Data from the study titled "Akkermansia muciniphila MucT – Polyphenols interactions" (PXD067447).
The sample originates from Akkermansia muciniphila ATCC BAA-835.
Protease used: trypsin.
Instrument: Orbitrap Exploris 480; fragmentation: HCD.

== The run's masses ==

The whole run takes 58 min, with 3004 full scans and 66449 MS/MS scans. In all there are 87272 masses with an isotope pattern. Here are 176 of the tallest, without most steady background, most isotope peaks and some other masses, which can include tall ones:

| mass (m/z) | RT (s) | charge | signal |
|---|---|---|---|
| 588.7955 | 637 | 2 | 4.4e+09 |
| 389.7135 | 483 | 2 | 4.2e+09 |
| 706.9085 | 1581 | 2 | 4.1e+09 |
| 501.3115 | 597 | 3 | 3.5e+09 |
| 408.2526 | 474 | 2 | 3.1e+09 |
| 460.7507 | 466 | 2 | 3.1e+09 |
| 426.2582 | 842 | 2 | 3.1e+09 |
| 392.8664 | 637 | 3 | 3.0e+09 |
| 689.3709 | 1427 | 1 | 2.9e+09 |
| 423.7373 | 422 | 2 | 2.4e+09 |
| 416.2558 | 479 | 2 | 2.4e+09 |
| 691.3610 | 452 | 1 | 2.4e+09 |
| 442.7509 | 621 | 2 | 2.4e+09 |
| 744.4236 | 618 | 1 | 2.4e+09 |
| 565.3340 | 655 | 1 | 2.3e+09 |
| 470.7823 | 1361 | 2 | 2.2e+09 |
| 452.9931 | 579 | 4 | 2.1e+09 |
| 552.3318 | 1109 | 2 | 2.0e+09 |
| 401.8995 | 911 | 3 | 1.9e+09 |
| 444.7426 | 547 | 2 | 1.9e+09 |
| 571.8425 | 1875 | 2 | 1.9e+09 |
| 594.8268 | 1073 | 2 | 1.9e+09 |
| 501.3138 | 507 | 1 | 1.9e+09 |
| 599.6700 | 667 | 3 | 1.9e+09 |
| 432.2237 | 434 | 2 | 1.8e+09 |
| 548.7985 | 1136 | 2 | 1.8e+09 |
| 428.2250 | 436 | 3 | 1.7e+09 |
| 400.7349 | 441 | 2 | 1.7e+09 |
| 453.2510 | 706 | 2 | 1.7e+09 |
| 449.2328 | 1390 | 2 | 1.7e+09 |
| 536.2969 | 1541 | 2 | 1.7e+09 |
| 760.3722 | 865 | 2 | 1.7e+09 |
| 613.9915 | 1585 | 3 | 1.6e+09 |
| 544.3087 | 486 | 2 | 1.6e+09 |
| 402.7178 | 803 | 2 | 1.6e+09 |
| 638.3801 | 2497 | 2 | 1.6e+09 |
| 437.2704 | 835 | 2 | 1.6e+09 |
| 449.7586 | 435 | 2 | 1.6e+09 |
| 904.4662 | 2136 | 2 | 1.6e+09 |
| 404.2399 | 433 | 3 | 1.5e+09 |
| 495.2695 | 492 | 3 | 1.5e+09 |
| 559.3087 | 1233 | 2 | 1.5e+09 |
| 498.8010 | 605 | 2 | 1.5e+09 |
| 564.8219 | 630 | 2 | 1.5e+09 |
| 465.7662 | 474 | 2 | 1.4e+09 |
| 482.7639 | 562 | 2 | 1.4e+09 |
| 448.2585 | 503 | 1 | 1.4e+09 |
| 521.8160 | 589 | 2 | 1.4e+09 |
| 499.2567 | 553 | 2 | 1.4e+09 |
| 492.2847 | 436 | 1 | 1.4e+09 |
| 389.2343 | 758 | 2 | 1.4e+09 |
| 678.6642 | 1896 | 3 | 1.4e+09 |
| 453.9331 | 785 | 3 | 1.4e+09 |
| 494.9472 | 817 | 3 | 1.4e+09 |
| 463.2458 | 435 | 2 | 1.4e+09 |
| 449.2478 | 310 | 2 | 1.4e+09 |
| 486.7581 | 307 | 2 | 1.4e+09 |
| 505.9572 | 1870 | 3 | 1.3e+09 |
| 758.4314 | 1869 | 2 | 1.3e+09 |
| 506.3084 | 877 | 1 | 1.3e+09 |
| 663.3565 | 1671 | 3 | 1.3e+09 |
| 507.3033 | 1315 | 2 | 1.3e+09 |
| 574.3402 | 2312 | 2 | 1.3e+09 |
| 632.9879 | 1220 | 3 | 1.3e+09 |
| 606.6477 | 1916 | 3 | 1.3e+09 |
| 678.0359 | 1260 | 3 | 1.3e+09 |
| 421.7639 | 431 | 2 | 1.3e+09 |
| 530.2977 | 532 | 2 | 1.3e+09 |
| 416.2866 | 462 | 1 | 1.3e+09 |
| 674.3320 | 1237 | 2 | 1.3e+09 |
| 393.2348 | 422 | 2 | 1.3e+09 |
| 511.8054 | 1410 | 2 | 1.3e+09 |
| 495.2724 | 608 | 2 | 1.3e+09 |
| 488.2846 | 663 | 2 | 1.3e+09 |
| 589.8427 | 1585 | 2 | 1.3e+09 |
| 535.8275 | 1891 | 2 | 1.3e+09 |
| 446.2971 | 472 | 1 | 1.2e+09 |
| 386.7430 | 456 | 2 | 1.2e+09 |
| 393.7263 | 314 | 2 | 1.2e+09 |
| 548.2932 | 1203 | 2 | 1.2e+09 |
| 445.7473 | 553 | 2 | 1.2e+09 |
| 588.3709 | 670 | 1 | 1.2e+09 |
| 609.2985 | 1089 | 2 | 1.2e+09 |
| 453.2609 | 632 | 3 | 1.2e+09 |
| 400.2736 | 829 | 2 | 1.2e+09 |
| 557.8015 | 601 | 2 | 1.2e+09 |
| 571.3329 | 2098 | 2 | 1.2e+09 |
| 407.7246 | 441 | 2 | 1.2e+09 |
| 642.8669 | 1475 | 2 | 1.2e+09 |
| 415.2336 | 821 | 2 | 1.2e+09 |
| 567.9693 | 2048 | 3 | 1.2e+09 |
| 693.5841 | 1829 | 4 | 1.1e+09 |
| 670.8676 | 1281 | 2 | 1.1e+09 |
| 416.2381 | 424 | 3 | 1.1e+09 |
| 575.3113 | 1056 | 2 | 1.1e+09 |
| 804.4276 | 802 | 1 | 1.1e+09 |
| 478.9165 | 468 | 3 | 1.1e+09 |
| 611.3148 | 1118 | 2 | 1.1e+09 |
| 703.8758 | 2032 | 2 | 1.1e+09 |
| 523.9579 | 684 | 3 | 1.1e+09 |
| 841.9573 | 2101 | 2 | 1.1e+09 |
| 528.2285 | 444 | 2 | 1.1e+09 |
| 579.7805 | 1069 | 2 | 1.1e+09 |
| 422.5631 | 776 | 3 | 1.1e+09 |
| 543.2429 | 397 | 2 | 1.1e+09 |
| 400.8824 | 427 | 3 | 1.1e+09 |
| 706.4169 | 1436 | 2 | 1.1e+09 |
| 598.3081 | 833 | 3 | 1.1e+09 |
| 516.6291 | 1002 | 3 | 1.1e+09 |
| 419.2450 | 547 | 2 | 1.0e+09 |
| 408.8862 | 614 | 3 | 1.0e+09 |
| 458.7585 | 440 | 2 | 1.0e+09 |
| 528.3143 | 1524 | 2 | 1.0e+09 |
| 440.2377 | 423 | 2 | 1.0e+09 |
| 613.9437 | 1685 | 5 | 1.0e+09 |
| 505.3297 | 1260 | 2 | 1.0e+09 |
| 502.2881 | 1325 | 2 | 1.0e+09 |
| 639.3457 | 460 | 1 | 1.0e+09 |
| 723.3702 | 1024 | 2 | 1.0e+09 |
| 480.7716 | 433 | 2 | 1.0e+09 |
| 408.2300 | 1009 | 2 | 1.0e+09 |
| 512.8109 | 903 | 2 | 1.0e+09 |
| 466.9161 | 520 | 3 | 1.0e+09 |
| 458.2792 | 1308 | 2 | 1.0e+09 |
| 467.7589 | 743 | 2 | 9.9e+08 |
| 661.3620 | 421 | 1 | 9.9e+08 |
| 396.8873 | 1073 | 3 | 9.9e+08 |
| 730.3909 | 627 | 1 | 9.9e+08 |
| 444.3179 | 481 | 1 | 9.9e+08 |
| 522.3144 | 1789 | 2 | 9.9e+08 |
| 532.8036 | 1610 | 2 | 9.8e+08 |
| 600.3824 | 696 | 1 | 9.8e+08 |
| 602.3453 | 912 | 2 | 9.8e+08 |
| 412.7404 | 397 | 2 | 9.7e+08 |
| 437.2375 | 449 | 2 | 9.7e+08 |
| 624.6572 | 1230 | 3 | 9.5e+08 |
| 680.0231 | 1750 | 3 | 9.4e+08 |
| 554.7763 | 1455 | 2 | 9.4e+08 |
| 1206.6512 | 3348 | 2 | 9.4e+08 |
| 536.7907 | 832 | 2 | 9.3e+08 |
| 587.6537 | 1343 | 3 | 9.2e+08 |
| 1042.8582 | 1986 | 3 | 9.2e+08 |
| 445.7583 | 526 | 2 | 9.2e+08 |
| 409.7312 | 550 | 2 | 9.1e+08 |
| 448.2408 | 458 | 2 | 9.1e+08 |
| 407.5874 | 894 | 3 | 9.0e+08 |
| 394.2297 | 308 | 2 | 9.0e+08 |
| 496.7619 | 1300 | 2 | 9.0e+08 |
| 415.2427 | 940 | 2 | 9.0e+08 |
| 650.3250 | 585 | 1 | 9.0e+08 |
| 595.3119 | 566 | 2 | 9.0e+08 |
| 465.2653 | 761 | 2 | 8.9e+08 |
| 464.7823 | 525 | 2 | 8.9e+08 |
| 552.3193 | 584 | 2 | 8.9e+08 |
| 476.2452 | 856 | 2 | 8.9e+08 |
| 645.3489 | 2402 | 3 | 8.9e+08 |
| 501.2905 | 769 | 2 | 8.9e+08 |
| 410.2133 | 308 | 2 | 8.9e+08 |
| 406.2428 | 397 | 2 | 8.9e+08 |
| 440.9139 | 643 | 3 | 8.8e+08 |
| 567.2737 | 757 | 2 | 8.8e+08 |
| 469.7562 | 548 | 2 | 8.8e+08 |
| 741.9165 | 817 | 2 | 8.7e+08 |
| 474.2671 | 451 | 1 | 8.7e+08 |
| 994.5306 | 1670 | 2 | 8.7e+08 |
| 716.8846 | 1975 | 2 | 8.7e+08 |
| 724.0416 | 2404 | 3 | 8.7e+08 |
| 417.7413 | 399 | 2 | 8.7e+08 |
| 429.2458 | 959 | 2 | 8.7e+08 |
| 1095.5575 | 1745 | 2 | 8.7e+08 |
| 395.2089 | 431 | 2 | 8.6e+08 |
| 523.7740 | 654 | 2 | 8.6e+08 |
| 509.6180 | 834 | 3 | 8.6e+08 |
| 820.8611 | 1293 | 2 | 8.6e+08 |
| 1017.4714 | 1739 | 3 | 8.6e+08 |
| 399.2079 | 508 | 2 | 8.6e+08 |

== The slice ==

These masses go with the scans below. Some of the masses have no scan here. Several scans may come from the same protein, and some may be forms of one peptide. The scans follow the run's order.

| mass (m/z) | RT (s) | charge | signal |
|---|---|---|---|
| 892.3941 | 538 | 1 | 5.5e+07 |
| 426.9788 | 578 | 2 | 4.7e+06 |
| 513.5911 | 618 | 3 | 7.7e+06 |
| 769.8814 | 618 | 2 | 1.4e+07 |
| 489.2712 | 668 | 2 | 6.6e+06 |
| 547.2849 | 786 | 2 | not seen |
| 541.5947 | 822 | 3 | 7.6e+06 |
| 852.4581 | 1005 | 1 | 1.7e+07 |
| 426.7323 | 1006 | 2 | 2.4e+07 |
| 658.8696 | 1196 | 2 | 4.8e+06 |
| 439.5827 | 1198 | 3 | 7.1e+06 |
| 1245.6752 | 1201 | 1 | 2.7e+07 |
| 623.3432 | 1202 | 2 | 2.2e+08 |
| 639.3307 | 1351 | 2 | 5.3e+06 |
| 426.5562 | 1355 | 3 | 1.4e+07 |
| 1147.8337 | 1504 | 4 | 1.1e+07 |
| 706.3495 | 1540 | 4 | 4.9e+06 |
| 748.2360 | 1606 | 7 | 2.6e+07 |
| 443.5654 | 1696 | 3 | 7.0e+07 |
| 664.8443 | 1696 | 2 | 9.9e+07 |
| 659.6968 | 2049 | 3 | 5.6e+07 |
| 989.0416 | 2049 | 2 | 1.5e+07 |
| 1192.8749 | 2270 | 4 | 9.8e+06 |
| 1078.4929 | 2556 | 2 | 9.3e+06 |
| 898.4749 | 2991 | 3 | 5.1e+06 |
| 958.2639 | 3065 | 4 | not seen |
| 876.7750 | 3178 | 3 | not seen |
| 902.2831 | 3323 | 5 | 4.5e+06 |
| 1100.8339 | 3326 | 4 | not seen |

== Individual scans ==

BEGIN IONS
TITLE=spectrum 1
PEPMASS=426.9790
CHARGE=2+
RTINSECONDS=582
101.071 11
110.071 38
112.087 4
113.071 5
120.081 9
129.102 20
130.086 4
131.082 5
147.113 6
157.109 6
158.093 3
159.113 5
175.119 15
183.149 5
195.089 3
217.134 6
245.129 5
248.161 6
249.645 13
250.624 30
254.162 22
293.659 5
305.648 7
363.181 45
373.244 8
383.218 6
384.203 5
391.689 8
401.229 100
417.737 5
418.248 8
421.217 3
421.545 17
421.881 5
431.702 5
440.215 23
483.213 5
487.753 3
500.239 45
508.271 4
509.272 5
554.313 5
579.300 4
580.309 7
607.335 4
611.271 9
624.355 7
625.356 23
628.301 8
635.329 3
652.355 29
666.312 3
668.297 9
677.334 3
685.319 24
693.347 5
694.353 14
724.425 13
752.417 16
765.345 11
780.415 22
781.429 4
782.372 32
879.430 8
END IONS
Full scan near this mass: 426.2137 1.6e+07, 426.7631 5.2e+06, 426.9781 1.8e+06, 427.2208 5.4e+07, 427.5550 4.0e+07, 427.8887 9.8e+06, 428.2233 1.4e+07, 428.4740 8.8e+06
Interpreted peaks: nothing assigned
Best match: unidentified
Seems to contain ions of: RPFPPGQHGMR, 3+, precursor 427.22. Ions: 175.119 is y1; 254.162 is b2; 363.181 is y3; 401.229 is b3; 500.239 is y4; 628.301 is y5; 652.355 is b6; 685.319 is y6; 780.415 is b7; 782.372 is y7; 879.430 is y8

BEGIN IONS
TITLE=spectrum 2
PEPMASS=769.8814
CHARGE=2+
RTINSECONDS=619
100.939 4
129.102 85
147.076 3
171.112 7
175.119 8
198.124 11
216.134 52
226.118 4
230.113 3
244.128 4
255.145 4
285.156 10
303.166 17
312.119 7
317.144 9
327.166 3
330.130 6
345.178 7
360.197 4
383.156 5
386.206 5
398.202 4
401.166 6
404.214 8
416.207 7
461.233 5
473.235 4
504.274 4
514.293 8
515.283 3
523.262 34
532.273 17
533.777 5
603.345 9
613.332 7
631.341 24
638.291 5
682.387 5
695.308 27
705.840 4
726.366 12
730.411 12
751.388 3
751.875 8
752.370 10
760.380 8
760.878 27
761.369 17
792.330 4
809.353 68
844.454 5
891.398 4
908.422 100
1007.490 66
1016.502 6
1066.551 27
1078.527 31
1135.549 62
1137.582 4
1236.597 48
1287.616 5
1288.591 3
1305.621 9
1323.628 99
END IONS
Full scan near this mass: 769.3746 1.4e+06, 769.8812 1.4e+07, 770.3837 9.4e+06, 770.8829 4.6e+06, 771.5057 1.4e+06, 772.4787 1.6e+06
Interpreted peaks: 175.119 is y1; 360.197 is y3; 523.262 is y4; 638.291 is y5; 695.308 is y6; 809.353 is y7; 908.422 is y8; 1007.490 is y9; 1078.527 is y10; 1135.549 is y11; 1236.597 is y12; 1323.628 is y13; 726.366 is y14 2+; 216.134 is b2; 303.166 is b3; 404.214 is b4; 461.233 is b5; 532.273 is b6; 631.341 is b7; 730.411 is b8; 844.454 is b9; 1016.502 is b11; 792.330 is y7-NH3; 891.398 is y8-NH3; 1305.621 is y13-H2O; 198.124 is b2-H2O; 285.156 is b3-H2O; 386.206 is b4-H2O; 613.332 is b7-H2O; 504.274 is a6; 603.345 is a7; 760.878 is p-H2O 2+; 761.369 is p-NH3 2+; 171.112 is int. AV; 230.113 is int. TGA; 317.144 is int. STGA
Best match: SKSTGAVVNGDYNAR - firm, 99%
From: ErfK/YbiS/YcfS/YnhG family protein (Amuc_2111, B2UPP2)

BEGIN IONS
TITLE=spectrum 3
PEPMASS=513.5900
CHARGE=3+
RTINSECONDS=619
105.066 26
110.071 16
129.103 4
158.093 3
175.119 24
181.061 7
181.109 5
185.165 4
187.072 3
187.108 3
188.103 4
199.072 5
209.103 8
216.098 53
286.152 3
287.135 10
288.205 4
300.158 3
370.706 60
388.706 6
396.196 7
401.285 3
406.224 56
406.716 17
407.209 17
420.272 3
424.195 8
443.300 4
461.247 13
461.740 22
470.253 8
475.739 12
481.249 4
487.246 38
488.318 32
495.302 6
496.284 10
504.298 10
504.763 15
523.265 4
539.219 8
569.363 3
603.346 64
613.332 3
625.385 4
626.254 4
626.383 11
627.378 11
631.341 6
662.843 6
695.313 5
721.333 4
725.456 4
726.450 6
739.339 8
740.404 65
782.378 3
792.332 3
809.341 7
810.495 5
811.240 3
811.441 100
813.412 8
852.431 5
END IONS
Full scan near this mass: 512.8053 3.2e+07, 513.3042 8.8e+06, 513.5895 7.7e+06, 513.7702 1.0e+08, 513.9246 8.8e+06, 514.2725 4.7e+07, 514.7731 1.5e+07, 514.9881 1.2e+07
Same neutral mass as scan 2, at another charge and at about the same time. Recurring here: that scan's b7, y1, y4 and y6.
Interpreted peaks: 175.119 is y1; 523.265 is y4; 695.313 is y6; 631.341 is b7; 158.093 is y1-NH3; 792.332 is y7-NH3; 613.332 is b7-H2O
Best match: SKSTGAVVNGDYNAR - good, 90%
From: ErfK/YbiS/YcfS/YnhG family protein (Amuc_2111, B2UPP2)
Probable second peptide in the scan: SQAHDSILR, 2+, precursor 513.77. Ions: 216.098 is b2; 287.135 is b3; 288.205 is y2; 401.285 is y3; 424.195 is b4; 488.318 is y4; 539.219 is b5; 603.346 is y5; 626.254 is b6; 739.339 is b7; 740.404 is y6; 811.441 is y7

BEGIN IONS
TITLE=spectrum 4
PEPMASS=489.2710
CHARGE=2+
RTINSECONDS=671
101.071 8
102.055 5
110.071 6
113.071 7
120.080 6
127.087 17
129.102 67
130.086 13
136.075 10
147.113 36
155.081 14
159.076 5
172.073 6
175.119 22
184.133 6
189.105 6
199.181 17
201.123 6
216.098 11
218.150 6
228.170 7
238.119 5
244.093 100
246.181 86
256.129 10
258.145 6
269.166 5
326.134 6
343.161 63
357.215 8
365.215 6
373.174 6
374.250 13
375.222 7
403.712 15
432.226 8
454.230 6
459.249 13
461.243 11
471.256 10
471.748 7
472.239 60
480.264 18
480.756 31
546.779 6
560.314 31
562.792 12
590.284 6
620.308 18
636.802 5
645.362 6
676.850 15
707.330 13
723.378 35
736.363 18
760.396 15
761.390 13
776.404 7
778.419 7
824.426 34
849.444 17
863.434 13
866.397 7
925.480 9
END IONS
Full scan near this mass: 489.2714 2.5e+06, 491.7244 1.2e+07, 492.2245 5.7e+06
Interpreted peaks: 147.113 is y1; 218.150 is y2; 365.215 is y3; 736.363 is y7; 849.444 is y8; 471.256 is b4; 760.396 is b7; 129.102 is y1-H2O; 130.086 is y1-NH3; 201.123 is y2-NH3; 454.230 is b4-NH3; 480.264 is p-H2O 2+; 480.756 is p-NH3 2+; 120.080 is immonium F
Best match: KINDAAFAK - good, 90%
From: UvrB/UvrC protein (Amuc_0605, B2UPG5)

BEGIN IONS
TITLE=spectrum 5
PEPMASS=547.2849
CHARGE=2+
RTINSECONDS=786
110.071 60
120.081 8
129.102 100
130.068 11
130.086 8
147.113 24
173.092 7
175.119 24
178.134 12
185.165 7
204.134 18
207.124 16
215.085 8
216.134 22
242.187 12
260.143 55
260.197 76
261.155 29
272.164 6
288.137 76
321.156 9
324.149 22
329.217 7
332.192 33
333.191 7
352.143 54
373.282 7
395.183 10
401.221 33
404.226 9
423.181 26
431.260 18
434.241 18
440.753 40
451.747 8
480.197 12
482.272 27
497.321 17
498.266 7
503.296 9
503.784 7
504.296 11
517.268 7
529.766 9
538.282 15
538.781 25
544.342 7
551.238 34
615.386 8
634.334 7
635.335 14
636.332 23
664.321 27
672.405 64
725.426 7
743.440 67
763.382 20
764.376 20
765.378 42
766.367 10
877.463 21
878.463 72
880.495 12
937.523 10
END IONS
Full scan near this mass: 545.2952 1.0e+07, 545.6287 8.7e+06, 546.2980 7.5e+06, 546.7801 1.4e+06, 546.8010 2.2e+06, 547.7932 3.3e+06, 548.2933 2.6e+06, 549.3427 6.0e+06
Interpreted peaks: nothing assigned
Best match: no confident match
Seems to contain ions of: SKLEMVAASR, 2+, precursor 546.30. Ions: 175.119 is y1; 216.134 is b2; 329.217 is b3; 333.191 is y3; 404.226 is y4; 503.296 is y5; 634.334 is y6; 763.382 is y7

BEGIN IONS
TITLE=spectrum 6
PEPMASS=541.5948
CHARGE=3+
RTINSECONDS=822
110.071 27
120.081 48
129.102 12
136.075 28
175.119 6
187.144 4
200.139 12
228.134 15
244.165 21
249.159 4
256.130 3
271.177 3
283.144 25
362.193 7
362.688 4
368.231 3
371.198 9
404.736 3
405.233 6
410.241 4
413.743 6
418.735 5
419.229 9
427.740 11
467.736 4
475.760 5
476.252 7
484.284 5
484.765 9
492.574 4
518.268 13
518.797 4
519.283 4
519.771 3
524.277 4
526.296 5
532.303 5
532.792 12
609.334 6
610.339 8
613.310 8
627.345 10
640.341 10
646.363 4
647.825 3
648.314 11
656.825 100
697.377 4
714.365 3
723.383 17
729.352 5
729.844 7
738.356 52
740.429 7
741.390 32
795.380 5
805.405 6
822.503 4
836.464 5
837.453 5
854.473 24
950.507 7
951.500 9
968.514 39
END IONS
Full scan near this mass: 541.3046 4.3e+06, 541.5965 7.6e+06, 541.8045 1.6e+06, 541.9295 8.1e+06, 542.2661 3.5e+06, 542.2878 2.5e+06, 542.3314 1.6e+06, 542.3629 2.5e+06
Interpreted peaks: 175.119 is y1; 518.268 is y5; 646.363 is y6; 613.310 is y10 2+; 656.825 is y11 2+; 738.356 is y12 2+; 492.574 is y12 3+; 647.825 is y11-H2O 2+; 648.314 is y11-NH3 2+; 729.352 is y12-H2O 2+; 729.844 is y12-NH3 2+; 283.144 is a2; 120.081 is immonium F; 136.075 is immonium Y
Best match: FYSYRMEKGQTGR - firm, 99%
From: Laccase domain-containing protein (Amuc_1498, B2UL47)

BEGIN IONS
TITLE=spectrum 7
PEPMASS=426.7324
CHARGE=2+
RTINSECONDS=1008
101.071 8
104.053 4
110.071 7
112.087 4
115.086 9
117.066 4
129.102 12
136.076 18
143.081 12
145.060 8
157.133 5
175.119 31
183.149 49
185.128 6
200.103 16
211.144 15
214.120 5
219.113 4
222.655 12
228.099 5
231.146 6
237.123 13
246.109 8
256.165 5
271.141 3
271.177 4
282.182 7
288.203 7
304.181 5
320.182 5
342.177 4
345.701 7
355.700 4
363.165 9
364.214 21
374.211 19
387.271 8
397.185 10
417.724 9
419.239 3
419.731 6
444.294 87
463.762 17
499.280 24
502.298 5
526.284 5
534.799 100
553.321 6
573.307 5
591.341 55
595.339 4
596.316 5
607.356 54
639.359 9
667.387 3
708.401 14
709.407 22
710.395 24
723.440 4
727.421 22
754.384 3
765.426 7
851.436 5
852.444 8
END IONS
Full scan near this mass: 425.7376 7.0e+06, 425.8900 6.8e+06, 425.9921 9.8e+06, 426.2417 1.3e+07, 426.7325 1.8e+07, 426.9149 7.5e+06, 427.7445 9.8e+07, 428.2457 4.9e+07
Interpreted peaks: 175.119 is y1; 288.203 is y2; 387.271 is y3; 444.294 is y4; 607.356 is y5; 304.181 is y5 2+; 708.401 is y6; 765.426 is y7; 145.060 is b2; 246.109 is b3; 271.177 is y2-NH3; 345.701 is y6-H2O 2+; 374.211 is y7-H2O 2+; 228.099 is b3-H2O; 117.066 is a2; 417.724 is p-H2O 2+; 112.087 is immonium R-NH3; 136.076 is immonium Y
Best match: SGTYGVLR - firm, 99%
From: ErfK/YbiS/YcfS/YnhG family protein (Amuc_2111, B2UPP2)

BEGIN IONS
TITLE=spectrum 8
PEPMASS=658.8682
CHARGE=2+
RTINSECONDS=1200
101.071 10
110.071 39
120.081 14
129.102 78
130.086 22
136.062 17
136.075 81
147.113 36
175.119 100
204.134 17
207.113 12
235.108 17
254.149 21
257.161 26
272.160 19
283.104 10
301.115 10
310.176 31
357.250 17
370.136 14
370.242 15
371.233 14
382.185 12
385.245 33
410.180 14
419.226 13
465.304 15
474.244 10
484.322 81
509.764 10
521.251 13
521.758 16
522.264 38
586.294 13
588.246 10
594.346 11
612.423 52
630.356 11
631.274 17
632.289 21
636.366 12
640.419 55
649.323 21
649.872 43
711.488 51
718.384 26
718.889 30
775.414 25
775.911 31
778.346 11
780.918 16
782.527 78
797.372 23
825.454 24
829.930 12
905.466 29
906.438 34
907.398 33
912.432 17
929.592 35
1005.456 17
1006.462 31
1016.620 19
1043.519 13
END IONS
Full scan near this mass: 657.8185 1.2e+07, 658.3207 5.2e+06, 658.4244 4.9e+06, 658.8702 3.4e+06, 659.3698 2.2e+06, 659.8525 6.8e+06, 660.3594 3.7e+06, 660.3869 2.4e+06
Interpreted peaks: 175.119 is y1; 484.322 is y4; 612.423 is y5; 711.488 is y6; 782.527 is y7; 929.592 is y8; 465.304 is y8 2+; 1016.620 is y9; 594.346 is y11 2+; 301.115 is b3; 370.242 is y3-NH3; 283.104 is b3-H2O; 370.136 is b4-H2O; 588.246 is b6-H2O; 649.872 is p-H2O 2+; 120.081 is immonium F
Best match: EGNSFAVKPVIR - firm, 99%
From: Cupin 2 conserved barrel domain protein (Amuc_0801, B2UQ99)

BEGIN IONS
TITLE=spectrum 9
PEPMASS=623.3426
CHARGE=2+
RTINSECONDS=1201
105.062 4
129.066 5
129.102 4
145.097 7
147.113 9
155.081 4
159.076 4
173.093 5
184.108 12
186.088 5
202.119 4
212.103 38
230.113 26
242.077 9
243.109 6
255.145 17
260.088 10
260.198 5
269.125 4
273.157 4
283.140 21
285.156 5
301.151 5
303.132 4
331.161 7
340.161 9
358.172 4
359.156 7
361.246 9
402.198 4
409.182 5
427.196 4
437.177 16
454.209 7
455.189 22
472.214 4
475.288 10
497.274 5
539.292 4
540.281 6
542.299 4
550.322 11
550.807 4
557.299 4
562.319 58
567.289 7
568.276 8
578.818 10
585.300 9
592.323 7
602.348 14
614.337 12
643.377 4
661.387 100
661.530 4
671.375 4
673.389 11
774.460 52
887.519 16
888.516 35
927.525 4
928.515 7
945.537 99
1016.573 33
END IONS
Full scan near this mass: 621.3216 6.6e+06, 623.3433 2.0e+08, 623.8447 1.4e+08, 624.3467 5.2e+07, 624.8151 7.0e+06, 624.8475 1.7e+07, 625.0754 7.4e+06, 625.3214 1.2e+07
Interpreted peaks: 147.113 is y1; 260.198 is y2; 361.246 is y3; 475.288 is y4; 562.319 is y5; 661.387 is y6; 888.516 is y8; 945.537 is y9; 1016.573 is y10; 129.066 is b2; 230.113 is b3; 301.151 is b4; 358.172 is b5; 472.214 is b6; 585.300 is b7; 129.102 is y1-H2O; 643.377 is y6-H2O; 927.525 is y9-H2O; 928.515 is y9-NH3; 550.807 is y11-NH3 2+; 578.818 is y12-H2O 2+; 212.103 is b3-H2O; 283.140 is b4-H2O; 340.161 is b5-H2O; 454.209 is b6-H2O; 455.189 is b6-NH3; 567.289 is b7-H2O; 568.276 is b7-NH3; 202.119 is a3; 273.157 is a4; 614.337 is p-H2O 2+; 145.097 is int. TA-CO; 155.081 is int. TA-H2O; 159.076 is int. GT; 173.093 is int. TA; 243.109 is int. AGN; 285.156 is int. GNI; 303.132 is int. SNT; 402.198 is int. VSNT
Best match: AGTAGNIVSNTIK - firm, 99%
From: Laccase domain-containing protein (Amuc_1498, B2UL47)

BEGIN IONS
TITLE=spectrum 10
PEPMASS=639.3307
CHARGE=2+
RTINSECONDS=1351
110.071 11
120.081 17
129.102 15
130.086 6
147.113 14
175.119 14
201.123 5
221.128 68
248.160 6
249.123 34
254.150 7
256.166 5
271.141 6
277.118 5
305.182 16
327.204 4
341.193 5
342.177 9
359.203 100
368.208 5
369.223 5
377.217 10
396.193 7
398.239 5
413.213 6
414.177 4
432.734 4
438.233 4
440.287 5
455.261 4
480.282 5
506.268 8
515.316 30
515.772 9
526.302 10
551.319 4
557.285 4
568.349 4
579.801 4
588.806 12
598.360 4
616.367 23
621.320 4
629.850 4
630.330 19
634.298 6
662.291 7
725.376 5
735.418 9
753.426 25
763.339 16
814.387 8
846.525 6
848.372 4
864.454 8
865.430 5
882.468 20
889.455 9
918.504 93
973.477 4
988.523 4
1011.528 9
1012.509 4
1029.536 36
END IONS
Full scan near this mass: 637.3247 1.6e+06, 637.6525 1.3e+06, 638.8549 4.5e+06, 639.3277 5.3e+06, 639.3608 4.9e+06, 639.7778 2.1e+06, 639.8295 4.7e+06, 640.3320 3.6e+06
Interpreted peaks: 147.113 is y1; 248.160 is y2; 305.182 is y3; 515.316 is y5; 616.367 is y6; 753.426 is y7; 377.217 is y7 2+; 882.468 is y8; 1029.536 is y9; 588.806 is y10 2+; 249.123 is b2; 396.193 is b3; 662.291 is b5; 763.339 is b6; 973.477 is b8; 129.102 is y1-H2O; 130.086 is y1-NH3; 598.360 is y6-H2O; 735.418 is y7-H2O; 368.208 is y7-H2O 2+; 864.454 is y8-H2O; 432.734 is y8-H2O 2+; 1011.528 is y9-H2O; 1012.509 is y9-NH3; 506.268 is y9-H2O 2+; 579.801 is y10-H2O 2+; 221.128 is a2; 634.298 is a5; 630.330 is p-H2O 2+; 277.118 is int. FE; 414.177 is int. FEH; 110.071 is immonium H; 120.081 is immonium F
Best match: TFFEHTPIGTK - tentative, 50%; alternatively TFFEHTPLGTK - tentative, 50%
From: ErfK/YbiS/YcfS/YnhG family protein (Amuc_2111, B2UPP2)

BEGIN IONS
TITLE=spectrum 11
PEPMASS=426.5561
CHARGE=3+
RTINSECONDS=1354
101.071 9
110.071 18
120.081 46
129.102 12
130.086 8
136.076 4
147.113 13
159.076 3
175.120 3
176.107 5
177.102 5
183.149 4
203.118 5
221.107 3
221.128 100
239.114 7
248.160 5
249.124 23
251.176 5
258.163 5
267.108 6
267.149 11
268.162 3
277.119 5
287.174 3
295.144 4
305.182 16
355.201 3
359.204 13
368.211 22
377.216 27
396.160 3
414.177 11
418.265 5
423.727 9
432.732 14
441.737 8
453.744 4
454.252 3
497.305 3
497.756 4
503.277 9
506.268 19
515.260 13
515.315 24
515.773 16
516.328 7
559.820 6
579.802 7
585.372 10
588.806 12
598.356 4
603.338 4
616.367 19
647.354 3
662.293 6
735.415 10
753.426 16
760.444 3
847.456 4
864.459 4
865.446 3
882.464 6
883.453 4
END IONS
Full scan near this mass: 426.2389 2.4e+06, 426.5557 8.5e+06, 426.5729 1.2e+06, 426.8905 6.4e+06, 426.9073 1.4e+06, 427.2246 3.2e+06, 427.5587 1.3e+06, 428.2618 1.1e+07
Interpreted peaks: 147.113 is y1; 248.160 is y2; 305.182 is y3; 418.265 is y4; 515.315 is y5; 258.163 is y5 2+; 616.367 is y6; 753.426 is y7; 377.216 is y7 2+; 882.464 is y8; 441.737 is y8 2+; 588.806 is y10 2+; 249.124 is b2; 662.293 is b5; 129.102 is y1-H2O; 130.086 is y1-NH3; 287.174 is y3-H2O; 497.305 is y5-H2O; 598.356 is y6-H2O; 735.415 is y7-H2O; 368.211 is y7-H2O 2+; 864.459 is y8-H2O; 865.446 is y8-NH3; 432.732 is y8-H2O 2+; 506.268 is y9-H2O 2+; 579.802 is y10-H2O 2+; 221.128 is a2; 159.076 is int. GT; 239.114 is int. HT; 267.108 is int. EH; 267.149 is int. FF-CO; 277.119 is int. FE; 295.144 is int. FF; 414.177 is int. FEH; 110.071 is immonium H; 120.081 is immonium F
Best match: TFFEHTPIGTK - tentative, 50%; alternatively TFFEHTPLGTK - tentative, 50%
From: ErfK/YbiS/YcfS/YnhG family protein (Amuc_2111, B2UPP2)

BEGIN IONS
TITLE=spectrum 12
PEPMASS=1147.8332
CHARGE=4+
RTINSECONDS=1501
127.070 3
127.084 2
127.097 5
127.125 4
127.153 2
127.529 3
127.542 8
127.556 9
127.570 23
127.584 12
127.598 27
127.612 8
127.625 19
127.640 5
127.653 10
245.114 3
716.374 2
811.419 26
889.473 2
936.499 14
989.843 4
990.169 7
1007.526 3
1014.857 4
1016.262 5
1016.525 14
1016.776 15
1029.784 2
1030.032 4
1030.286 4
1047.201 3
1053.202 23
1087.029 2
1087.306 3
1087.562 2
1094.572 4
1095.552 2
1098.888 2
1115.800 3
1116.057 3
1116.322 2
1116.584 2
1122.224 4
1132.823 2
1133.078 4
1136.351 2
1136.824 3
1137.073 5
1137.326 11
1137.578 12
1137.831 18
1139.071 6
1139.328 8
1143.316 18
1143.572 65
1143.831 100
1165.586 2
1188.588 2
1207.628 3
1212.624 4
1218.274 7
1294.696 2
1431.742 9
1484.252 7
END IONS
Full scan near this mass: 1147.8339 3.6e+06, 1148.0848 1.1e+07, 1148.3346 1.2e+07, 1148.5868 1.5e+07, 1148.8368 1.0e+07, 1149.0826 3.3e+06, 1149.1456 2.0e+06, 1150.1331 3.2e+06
Interpreted peaks: nothing assigned
Best match: not identified

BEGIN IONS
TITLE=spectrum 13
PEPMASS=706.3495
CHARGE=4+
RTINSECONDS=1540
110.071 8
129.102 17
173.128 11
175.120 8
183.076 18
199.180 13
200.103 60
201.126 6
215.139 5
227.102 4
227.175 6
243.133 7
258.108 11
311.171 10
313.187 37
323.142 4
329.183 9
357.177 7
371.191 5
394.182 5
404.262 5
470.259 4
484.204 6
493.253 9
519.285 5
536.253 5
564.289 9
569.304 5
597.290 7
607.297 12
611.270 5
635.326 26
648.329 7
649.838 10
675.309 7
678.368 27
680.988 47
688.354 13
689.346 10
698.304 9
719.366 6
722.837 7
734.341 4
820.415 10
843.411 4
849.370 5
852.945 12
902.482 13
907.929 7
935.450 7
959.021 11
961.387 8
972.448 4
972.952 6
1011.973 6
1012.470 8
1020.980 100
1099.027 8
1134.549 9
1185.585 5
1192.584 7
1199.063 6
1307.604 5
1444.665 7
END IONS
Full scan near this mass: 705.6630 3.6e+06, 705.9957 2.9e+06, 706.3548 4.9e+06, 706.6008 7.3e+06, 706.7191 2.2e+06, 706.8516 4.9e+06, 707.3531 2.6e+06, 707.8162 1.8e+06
Interpreted peaks: 175.120 is y1; 404.262 is y3; 519.285 is y4; 648.329 is y5; 719.366 is y6; 820.415 is y7; 935.450 is y8; 1192.584 is y11; 1307.604 is y12; 1444.665 is y13; 722.837 is y13 2+; 843.411 is y15 2+; 907.929 is y16 2+; 972.448 is y17 2+; 1020.980 is y18 2+; 680.988 is y18 3+; 1099.027 is y20 2+; 1134.549 is y21 2+; 1199.063 is y22 2+; 200.103 is b2; 313.187 is b3; 1011.973 is y18-H2O 2+; 1012.470 is y18-NH3 2+; 183.076 is b2-NH3; 199.180 is int. LI-CO; 215.139 is int. IE-CO; 227.102 is int. PE; 227.175 is int. LI; 243.133 is int. IE; 258.108 is int. EQ; 357.177 is int. EAGV; 371.191 is int. EQI; 484.204 is int. PEEQ; 597.290 is int. PEEQI; 110.071 is immonium H; 972.952 is y17 2+ isotope
Best match: AQLIEAGVPEEQIHDSGLDTAEDTKR - firm, 99%
From: Laccase domain-containing protein (Amuc_1498, B2UL47)

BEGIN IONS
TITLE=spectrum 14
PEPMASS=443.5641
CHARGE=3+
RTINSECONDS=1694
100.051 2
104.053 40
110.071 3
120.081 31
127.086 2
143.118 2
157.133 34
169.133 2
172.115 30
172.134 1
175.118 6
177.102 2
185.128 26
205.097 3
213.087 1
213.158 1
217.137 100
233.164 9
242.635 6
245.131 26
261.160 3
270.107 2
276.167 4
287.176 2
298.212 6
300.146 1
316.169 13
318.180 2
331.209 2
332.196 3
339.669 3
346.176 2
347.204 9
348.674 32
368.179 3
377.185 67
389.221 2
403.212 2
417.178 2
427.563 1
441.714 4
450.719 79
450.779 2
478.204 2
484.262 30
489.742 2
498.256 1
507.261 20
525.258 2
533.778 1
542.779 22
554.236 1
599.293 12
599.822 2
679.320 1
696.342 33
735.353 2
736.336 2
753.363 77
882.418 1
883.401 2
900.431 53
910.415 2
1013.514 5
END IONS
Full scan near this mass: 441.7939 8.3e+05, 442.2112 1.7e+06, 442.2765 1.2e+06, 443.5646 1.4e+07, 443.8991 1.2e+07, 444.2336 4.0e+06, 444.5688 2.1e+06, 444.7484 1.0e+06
Interpreted peaks: 175.118 is y1; 276.167 is y2; 347.204 is y3; 484.262 is y4; 242.635 is y4 2+; 599.293 is y5; 300.146 is y5 2+; 696.342 is y6; 348.674 is y6 2+; 753.363 is y7; 377.185 is y7 2+; 900.431 is y8; 450.719 is y8 2+; 1013.514 is y9; 507.261 is y9 2+; 542.779 is y10 2+; 245.131 is b2; 316.169 is b3; 679.320 is y6-NH3; 339.669 is y6-H2O 2+; 735.353 is y7-H2O; 736.336 is y7-NH3; 368.179 is y7-H2O 2+; 882.418 is y8-H2O; 883.401 is y8-NH3; 441.714 is y8-H2O 2+; 498.256 is y9-H2O 2+; 533.778 is y10-H2O 2+; 217.137 is a2; 157.133 is int. LA-CO; 177.102 is int. FG-CO; 185.128 is int. LA; 205.097 is int. FG; 213.087 is int. PD; 233.164 is int. LF-CO; 261.160 is int. LF; 270.107 is int. GPD; 298.212 is int. LAL; 318.180 is int. LFG; 332.196 is int. ALF; 417.178 is int. FGPD; 104.053 is immonium M; 110.071 is immonium H; 120.081 is immonium F
Best match: MLALFGPDHATR - firm, 99%
From: Laccase domain-containing protein (Amuc_1498, B2UL47)

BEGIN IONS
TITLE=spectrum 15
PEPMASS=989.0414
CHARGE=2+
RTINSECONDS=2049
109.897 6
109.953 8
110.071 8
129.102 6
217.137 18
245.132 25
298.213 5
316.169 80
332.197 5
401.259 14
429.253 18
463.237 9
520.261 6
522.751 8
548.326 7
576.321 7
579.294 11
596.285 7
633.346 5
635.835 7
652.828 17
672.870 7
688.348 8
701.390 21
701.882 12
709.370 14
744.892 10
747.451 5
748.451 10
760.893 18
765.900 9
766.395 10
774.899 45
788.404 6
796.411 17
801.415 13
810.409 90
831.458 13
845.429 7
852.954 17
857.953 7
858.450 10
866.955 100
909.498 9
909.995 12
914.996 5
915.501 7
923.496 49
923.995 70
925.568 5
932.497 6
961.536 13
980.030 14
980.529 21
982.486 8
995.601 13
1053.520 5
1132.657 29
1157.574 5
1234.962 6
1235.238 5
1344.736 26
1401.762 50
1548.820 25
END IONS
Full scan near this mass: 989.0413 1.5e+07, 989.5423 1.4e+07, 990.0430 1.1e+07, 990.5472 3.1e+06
Relative to scan 14, the neutral mass is about 648.40 Da heavier. Recurring here: scan 14's b2 and b3. Moved by the same mass, divided by the ion's charge: that scan's y3 to 995.601 (y9 here), y4 to 1132.657 (y10 here), y6 to 1344.736 (y12 here), y6 2+ to 672.870 (y12 2+ here), y7 to 1401.762 (y13 here).
Interpreted peaks: 995.601 is y9; 1132.657 is y10; 1344.736 is y12; 672.870 is y12 2+; 1401.762 is y13; 701.390 is y13 2+; 1548.820 is y14; 831.458 is y15 2+; 245.132 is b2; 316.169 is b3; 429.253 is b4; 576.321 is b5; 633.346 is b6; 845.429 is b8; 982.486 is b9; 1053.520 is b10; 774.899 is b14 2+; 810.409 is b15 2+; 866.955 is b16 2+; 923.496 is b17 2+; 766.395 is y14-NH3 2+; 801.415 is b15-H2O 2+; 857.953 is b16-H2O 2+; 858.450 is b16-NH3 2+; 217.137 is a2; 401.259 is a4; 548.326 is a5; 980.030 is p-H2O 2+; 980.529 is p-NH3 2+; 298.213 is int. LAL; 332.197 is int. ALF; 110.071 is immonium H; 923.995 is b17 2+ isotope
Best match: MLALFGPDHATRTHAIIL - firm, 99%
From: Laccase domain-containing protein (Amuc_1498, B2UL47)

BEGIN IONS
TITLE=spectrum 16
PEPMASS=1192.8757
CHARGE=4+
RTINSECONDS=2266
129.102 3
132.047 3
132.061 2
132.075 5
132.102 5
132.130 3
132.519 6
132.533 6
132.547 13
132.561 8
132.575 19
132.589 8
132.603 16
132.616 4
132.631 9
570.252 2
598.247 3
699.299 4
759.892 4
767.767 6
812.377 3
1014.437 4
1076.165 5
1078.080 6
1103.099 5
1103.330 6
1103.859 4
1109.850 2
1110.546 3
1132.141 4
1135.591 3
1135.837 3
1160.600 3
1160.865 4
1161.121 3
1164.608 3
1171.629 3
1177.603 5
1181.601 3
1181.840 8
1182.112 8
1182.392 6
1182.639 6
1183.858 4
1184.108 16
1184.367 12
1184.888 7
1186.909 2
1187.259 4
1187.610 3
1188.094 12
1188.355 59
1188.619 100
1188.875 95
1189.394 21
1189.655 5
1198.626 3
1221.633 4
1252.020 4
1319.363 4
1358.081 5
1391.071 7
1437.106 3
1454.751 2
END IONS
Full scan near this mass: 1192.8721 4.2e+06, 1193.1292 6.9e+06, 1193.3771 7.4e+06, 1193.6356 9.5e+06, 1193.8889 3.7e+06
Interpreted peaks: nothing assigned
Best match: none found

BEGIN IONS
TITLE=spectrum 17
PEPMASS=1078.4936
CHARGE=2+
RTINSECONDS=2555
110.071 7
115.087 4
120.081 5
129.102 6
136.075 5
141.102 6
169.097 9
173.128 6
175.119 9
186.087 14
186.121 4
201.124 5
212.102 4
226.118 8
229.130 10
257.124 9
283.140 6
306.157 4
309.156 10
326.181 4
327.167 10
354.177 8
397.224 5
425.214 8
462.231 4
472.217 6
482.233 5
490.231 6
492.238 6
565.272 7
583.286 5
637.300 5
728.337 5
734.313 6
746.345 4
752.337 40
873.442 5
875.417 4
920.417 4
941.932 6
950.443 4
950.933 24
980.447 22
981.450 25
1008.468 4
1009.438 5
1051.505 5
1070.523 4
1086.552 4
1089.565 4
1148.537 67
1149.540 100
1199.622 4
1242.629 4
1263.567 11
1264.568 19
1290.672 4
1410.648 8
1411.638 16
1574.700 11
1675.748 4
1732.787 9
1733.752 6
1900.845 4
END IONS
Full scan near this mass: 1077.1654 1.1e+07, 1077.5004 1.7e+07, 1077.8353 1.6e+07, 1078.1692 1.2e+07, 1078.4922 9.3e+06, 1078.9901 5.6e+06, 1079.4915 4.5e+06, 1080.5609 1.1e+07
Interpreted peaks: 175.119 is y1; 306.157 is y2; 492.238 is y3; 980.447 is y7; 1148.537 is y9; 1263.567 is y10; 1410.648 is y11; 186.087 is b3; 257.124 is b4; 354.177 is b5; 425.214 is b6; 482.233 is b7; 583.286 is b8; 746.345 is b9; 565.272 is b8-H2O; 728.337 is b9-H2O; 229.130 is a4; 326.181 is a5; 226.118 is int. GAP; 283.140 is int. GGAP; 327.167 is int. PAGT; 490.231 is int. PAGTY; 637.300 is int. PAGTYF; 120.081 is immonium F; 136.075 is immonium Y; 981.450 is y7 isotope
Best match: AGGAPAGTYFDPAPMPYWMR - firm, 99%
From: ErfK/YbiS/YcfS/YnhG family protein (Amuc_2111, B2UPP2)

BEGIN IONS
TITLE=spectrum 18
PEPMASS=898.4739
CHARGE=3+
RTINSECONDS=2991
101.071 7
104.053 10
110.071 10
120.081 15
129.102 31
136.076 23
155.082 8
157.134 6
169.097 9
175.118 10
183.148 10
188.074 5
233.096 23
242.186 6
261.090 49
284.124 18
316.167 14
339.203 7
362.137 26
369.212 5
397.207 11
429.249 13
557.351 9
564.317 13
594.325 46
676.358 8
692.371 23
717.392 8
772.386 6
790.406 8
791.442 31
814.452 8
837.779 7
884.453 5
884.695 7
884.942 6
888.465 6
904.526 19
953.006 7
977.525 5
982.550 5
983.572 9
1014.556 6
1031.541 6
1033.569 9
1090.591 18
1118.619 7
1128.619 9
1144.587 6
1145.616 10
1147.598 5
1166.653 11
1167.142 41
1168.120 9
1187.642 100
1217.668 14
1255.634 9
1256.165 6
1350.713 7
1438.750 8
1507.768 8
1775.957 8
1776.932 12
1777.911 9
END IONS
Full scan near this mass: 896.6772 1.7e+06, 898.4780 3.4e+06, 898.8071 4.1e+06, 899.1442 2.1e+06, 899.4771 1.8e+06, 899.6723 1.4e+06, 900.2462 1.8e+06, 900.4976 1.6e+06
Interpreted peaks: 175.118 is y1; 564.317 is y4; 692.371 is y5; 791.442 is y6; 904.526 is y7; 1033.569 is y8; 1090.591 is y9; 1187.642 is y10; 594.325 is y10 2+; 1350.713 is y11; 1775.957 is y15; 888.465 is y15 2+; 1166.653 is y20 2+; 261.090 is b2; 362.137 is b3; 1128.619 is b10; 233.096 is a2; 155.082 is int. PG; 169.097 is int. PA; 242.186 is int. LK; 284.124 is int. PGE; 316.167 is int. PAF; 339.203 is int. PIQ; 397.207 is int. PGEI; 429.249 is int. PAFL; 101.071 is immonium Q; 104.053 is immonium M; 120.081 is immonium F; 136.076 is immonium Y
Best match: METPAFLKPIQSYPGEIVQFIER - firm, 99%
From: Laccase domain-containing protein (Amuc_1498, B2UL47)

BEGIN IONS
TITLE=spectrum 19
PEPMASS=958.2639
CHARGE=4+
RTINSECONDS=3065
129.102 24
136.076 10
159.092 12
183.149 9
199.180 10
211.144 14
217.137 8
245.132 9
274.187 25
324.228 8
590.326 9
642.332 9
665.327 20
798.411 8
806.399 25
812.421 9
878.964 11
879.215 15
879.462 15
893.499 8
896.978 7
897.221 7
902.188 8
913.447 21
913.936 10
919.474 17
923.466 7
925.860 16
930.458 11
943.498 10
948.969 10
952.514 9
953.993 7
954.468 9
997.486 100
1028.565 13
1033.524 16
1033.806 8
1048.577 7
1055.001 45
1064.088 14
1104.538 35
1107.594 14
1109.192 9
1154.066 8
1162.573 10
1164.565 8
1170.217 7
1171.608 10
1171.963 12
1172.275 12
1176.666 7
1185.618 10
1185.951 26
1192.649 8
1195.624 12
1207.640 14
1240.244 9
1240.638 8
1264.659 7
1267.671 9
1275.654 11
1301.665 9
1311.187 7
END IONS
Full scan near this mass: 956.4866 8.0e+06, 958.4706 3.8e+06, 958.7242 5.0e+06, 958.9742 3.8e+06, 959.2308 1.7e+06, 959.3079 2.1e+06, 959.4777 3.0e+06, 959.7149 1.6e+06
Interpreted peaks: nothing assigned
Best match: no peptide assigned

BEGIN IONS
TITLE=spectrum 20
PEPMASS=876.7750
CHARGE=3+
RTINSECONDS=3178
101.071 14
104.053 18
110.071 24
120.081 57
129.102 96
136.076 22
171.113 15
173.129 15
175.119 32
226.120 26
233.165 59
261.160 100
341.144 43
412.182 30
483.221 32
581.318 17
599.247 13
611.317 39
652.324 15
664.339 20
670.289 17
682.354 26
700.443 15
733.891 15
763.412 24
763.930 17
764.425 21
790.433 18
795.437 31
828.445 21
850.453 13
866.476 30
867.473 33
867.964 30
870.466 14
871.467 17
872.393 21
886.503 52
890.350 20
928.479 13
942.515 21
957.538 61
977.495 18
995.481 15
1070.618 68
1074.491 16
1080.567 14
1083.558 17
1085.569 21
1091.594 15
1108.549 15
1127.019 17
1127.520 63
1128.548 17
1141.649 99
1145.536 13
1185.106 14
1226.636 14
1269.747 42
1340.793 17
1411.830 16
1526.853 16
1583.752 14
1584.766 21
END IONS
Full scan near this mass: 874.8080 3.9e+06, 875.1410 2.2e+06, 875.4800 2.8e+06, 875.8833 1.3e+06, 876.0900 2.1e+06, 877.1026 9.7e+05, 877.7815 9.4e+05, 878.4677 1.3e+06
Interpreted peaks: nothing assigned
Best match: unassigned

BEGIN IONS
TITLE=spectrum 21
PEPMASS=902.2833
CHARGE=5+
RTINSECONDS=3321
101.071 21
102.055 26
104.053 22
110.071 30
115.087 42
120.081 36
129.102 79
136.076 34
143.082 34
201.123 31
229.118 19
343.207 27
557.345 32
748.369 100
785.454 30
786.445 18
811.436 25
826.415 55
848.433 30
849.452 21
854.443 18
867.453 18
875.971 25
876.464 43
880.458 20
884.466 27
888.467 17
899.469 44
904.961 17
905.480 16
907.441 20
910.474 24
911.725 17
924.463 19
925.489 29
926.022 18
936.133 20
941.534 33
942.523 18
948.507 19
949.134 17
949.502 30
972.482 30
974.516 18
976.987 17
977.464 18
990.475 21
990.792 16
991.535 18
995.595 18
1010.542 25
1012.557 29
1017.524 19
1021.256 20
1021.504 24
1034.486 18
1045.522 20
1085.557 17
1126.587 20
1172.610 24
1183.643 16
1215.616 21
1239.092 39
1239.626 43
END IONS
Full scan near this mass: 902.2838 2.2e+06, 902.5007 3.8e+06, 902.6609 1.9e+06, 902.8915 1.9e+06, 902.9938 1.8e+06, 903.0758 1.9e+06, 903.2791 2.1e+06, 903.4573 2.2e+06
Interpreted peaks: nothing assigned
Best match: unknown

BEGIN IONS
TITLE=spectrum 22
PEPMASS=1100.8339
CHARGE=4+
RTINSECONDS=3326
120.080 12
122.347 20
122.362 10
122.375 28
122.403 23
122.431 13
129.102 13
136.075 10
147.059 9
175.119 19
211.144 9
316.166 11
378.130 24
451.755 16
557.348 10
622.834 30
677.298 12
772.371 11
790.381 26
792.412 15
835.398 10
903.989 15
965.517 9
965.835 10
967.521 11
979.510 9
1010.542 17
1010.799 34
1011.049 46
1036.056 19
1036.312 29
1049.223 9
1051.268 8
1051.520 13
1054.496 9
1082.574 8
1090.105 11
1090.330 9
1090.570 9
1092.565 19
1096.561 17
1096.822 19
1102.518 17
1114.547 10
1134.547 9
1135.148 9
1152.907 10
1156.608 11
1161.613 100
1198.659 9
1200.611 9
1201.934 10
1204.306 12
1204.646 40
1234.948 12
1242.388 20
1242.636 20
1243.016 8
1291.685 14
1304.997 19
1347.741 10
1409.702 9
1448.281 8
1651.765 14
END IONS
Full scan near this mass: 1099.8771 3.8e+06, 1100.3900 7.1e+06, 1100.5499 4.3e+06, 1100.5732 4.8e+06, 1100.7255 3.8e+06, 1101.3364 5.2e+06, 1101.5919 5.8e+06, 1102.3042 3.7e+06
Interpreted peaks: 175.119 is y1; 451.755 is y7 2+; 622.834 is y11 2+; 965.517 is y26 3+; 1161.613 is y31 3+; 1204.306 is y32 3+; 1010.542 is y36 4+; 677.298 is b6; 790.381 is b7; 772.371 is b7-H2O; 316.166 is int. PAF; 557.348 is int. PAFLK; 120.080 is immonium F; 136.075 is immonium Y; 1010.799 is y36 4+ isotope; 1011.049 is y36 4+ 2nd isotope; 1204.646 is y32 3+ isotope
Best match: METPAFLKPIQSYPGEIVQFIERIPGVDVAGDRETVLER - tentative, 60%
From: Laccase domain-containing protein (Amuc_1498, B2UL47), if the peptide is right

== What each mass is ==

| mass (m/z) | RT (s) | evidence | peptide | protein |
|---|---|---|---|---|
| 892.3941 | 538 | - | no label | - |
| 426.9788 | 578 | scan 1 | no label | - |
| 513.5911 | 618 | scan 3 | SKSTGAVVNGDYNAR | ErfK/YbiS/YcfS/YnhG family protein (B2UPP2) |
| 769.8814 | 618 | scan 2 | SKSTGAVVNGDYNAR | ErfK/YbiS/YcfS/YnhG family protein (B2UPP2) |
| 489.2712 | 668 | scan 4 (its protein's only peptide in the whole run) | KINDAAFAK | UvrB/UvrC protein (B2UPG5) (rests on one peptide) |
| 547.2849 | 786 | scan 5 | no label | - |
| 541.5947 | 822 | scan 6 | FYSYRMEKGQTGR | Laccase domain-containing protein (B2UL47) |
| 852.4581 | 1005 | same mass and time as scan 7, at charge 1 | SGTYGVLR | ErfK/YbiS/YcfS/YnhG family protein (B2UPP2) |
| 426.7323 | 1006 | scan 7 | SGTYGVLR | ErfK/YbiS/YcfS/YnhG family protein (B2UPP2) |
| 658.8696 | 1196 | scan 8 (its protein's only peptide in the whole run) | EGNSFAVKPVIR | Cupin 2 conserved barrel domain protein (B2UQ99) (rests on one peptide) |
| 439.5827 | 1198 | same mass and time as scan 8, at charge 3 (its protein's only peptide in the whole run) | EGNSFAVKPVIR | Cupin 2 conserved barrel domain protein (B2UQ99) (rests on one peptide) |
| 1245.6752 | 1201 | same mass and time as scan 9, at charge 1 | AGTAGNIVSNTIK | Laccase domain-containing protein (B2UL47) |
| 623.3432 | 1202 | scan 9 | AGTAGNIVSNTIK | Laccase domain-containing protein (B2UL47) |
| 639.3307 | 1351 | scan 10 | TFFEHTPIGTK (I or L uncertain) | ErfK/YbiS/YcfS/YnhG family protein (B2UPP2) |
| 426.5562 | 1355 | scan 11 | TFFEHTPIGTK (I or L uncertain) | ErfK/YbiS/YcfS/YnhG family protein (B2UPP2) |
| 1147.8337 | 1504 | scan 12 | no label | - |
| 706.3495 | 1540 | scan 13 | AQLIEAGVPEEQIHDSGLDTAEDTKR | Laccase domain-containing protein (B2UL47) |
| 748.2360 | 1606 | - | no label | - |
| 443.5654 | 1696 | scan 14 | MLALFGPDHATR | Laccase domain-containing protein (B2UL47) |
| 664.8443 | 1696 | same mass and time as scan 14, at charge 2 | MLALFGPDHATR | Laccase domain-containing protein (B2UL47) |
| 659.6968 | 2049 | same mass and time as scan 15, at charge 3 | MLALFGPDHATRTHAIIL | Laccase domain-containing protein (B2UL47) |
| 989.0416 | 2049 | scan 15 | MLALFGPDHATRTHAIIL | Laccase domain-containing protein (B2UL47) |
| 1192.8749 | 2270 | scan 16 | no label | - |
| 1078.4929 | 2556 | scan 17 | AGGAPAGTYFDPAPMPYWMR | ErfK/YbiS/YcfS/YnhG family protein (B2UPP2) |
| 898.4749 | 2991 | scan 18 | METPAFLKPIQSYPGEIVQFIER | Laccase domain-containing protein (B2UL47) |
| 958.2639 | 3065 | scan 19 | no label | - |
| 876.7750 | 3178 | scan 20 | no label | - |
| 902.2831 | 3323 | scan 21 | no label | - |
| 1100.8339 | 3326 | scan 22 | METPAFLKPIQSYPGEIVQFIERIPGVDVAGDRETVLER (uncertain) | Laccase domain-containing protein (B2UL47), if the peptide is right |

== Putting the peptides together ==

- Scans 2, 3, 7, 10, 11 and 17: 4 peptides of ErfK/YbiS/YcfS/YnhG family protein (Amuc_2111, B2UPP2). These scans cover residues 128-170 and 201-211 of its 215 residues.
- Scans 6, 9, 13, 14, 15 and 18: 6 peptides of Laccase domain-containing protein (Amuc_1498, B2UL47). These scans cover residues 1-23, 125-137 and 173-229 of its 229 residues. Scan 22 may belong here too.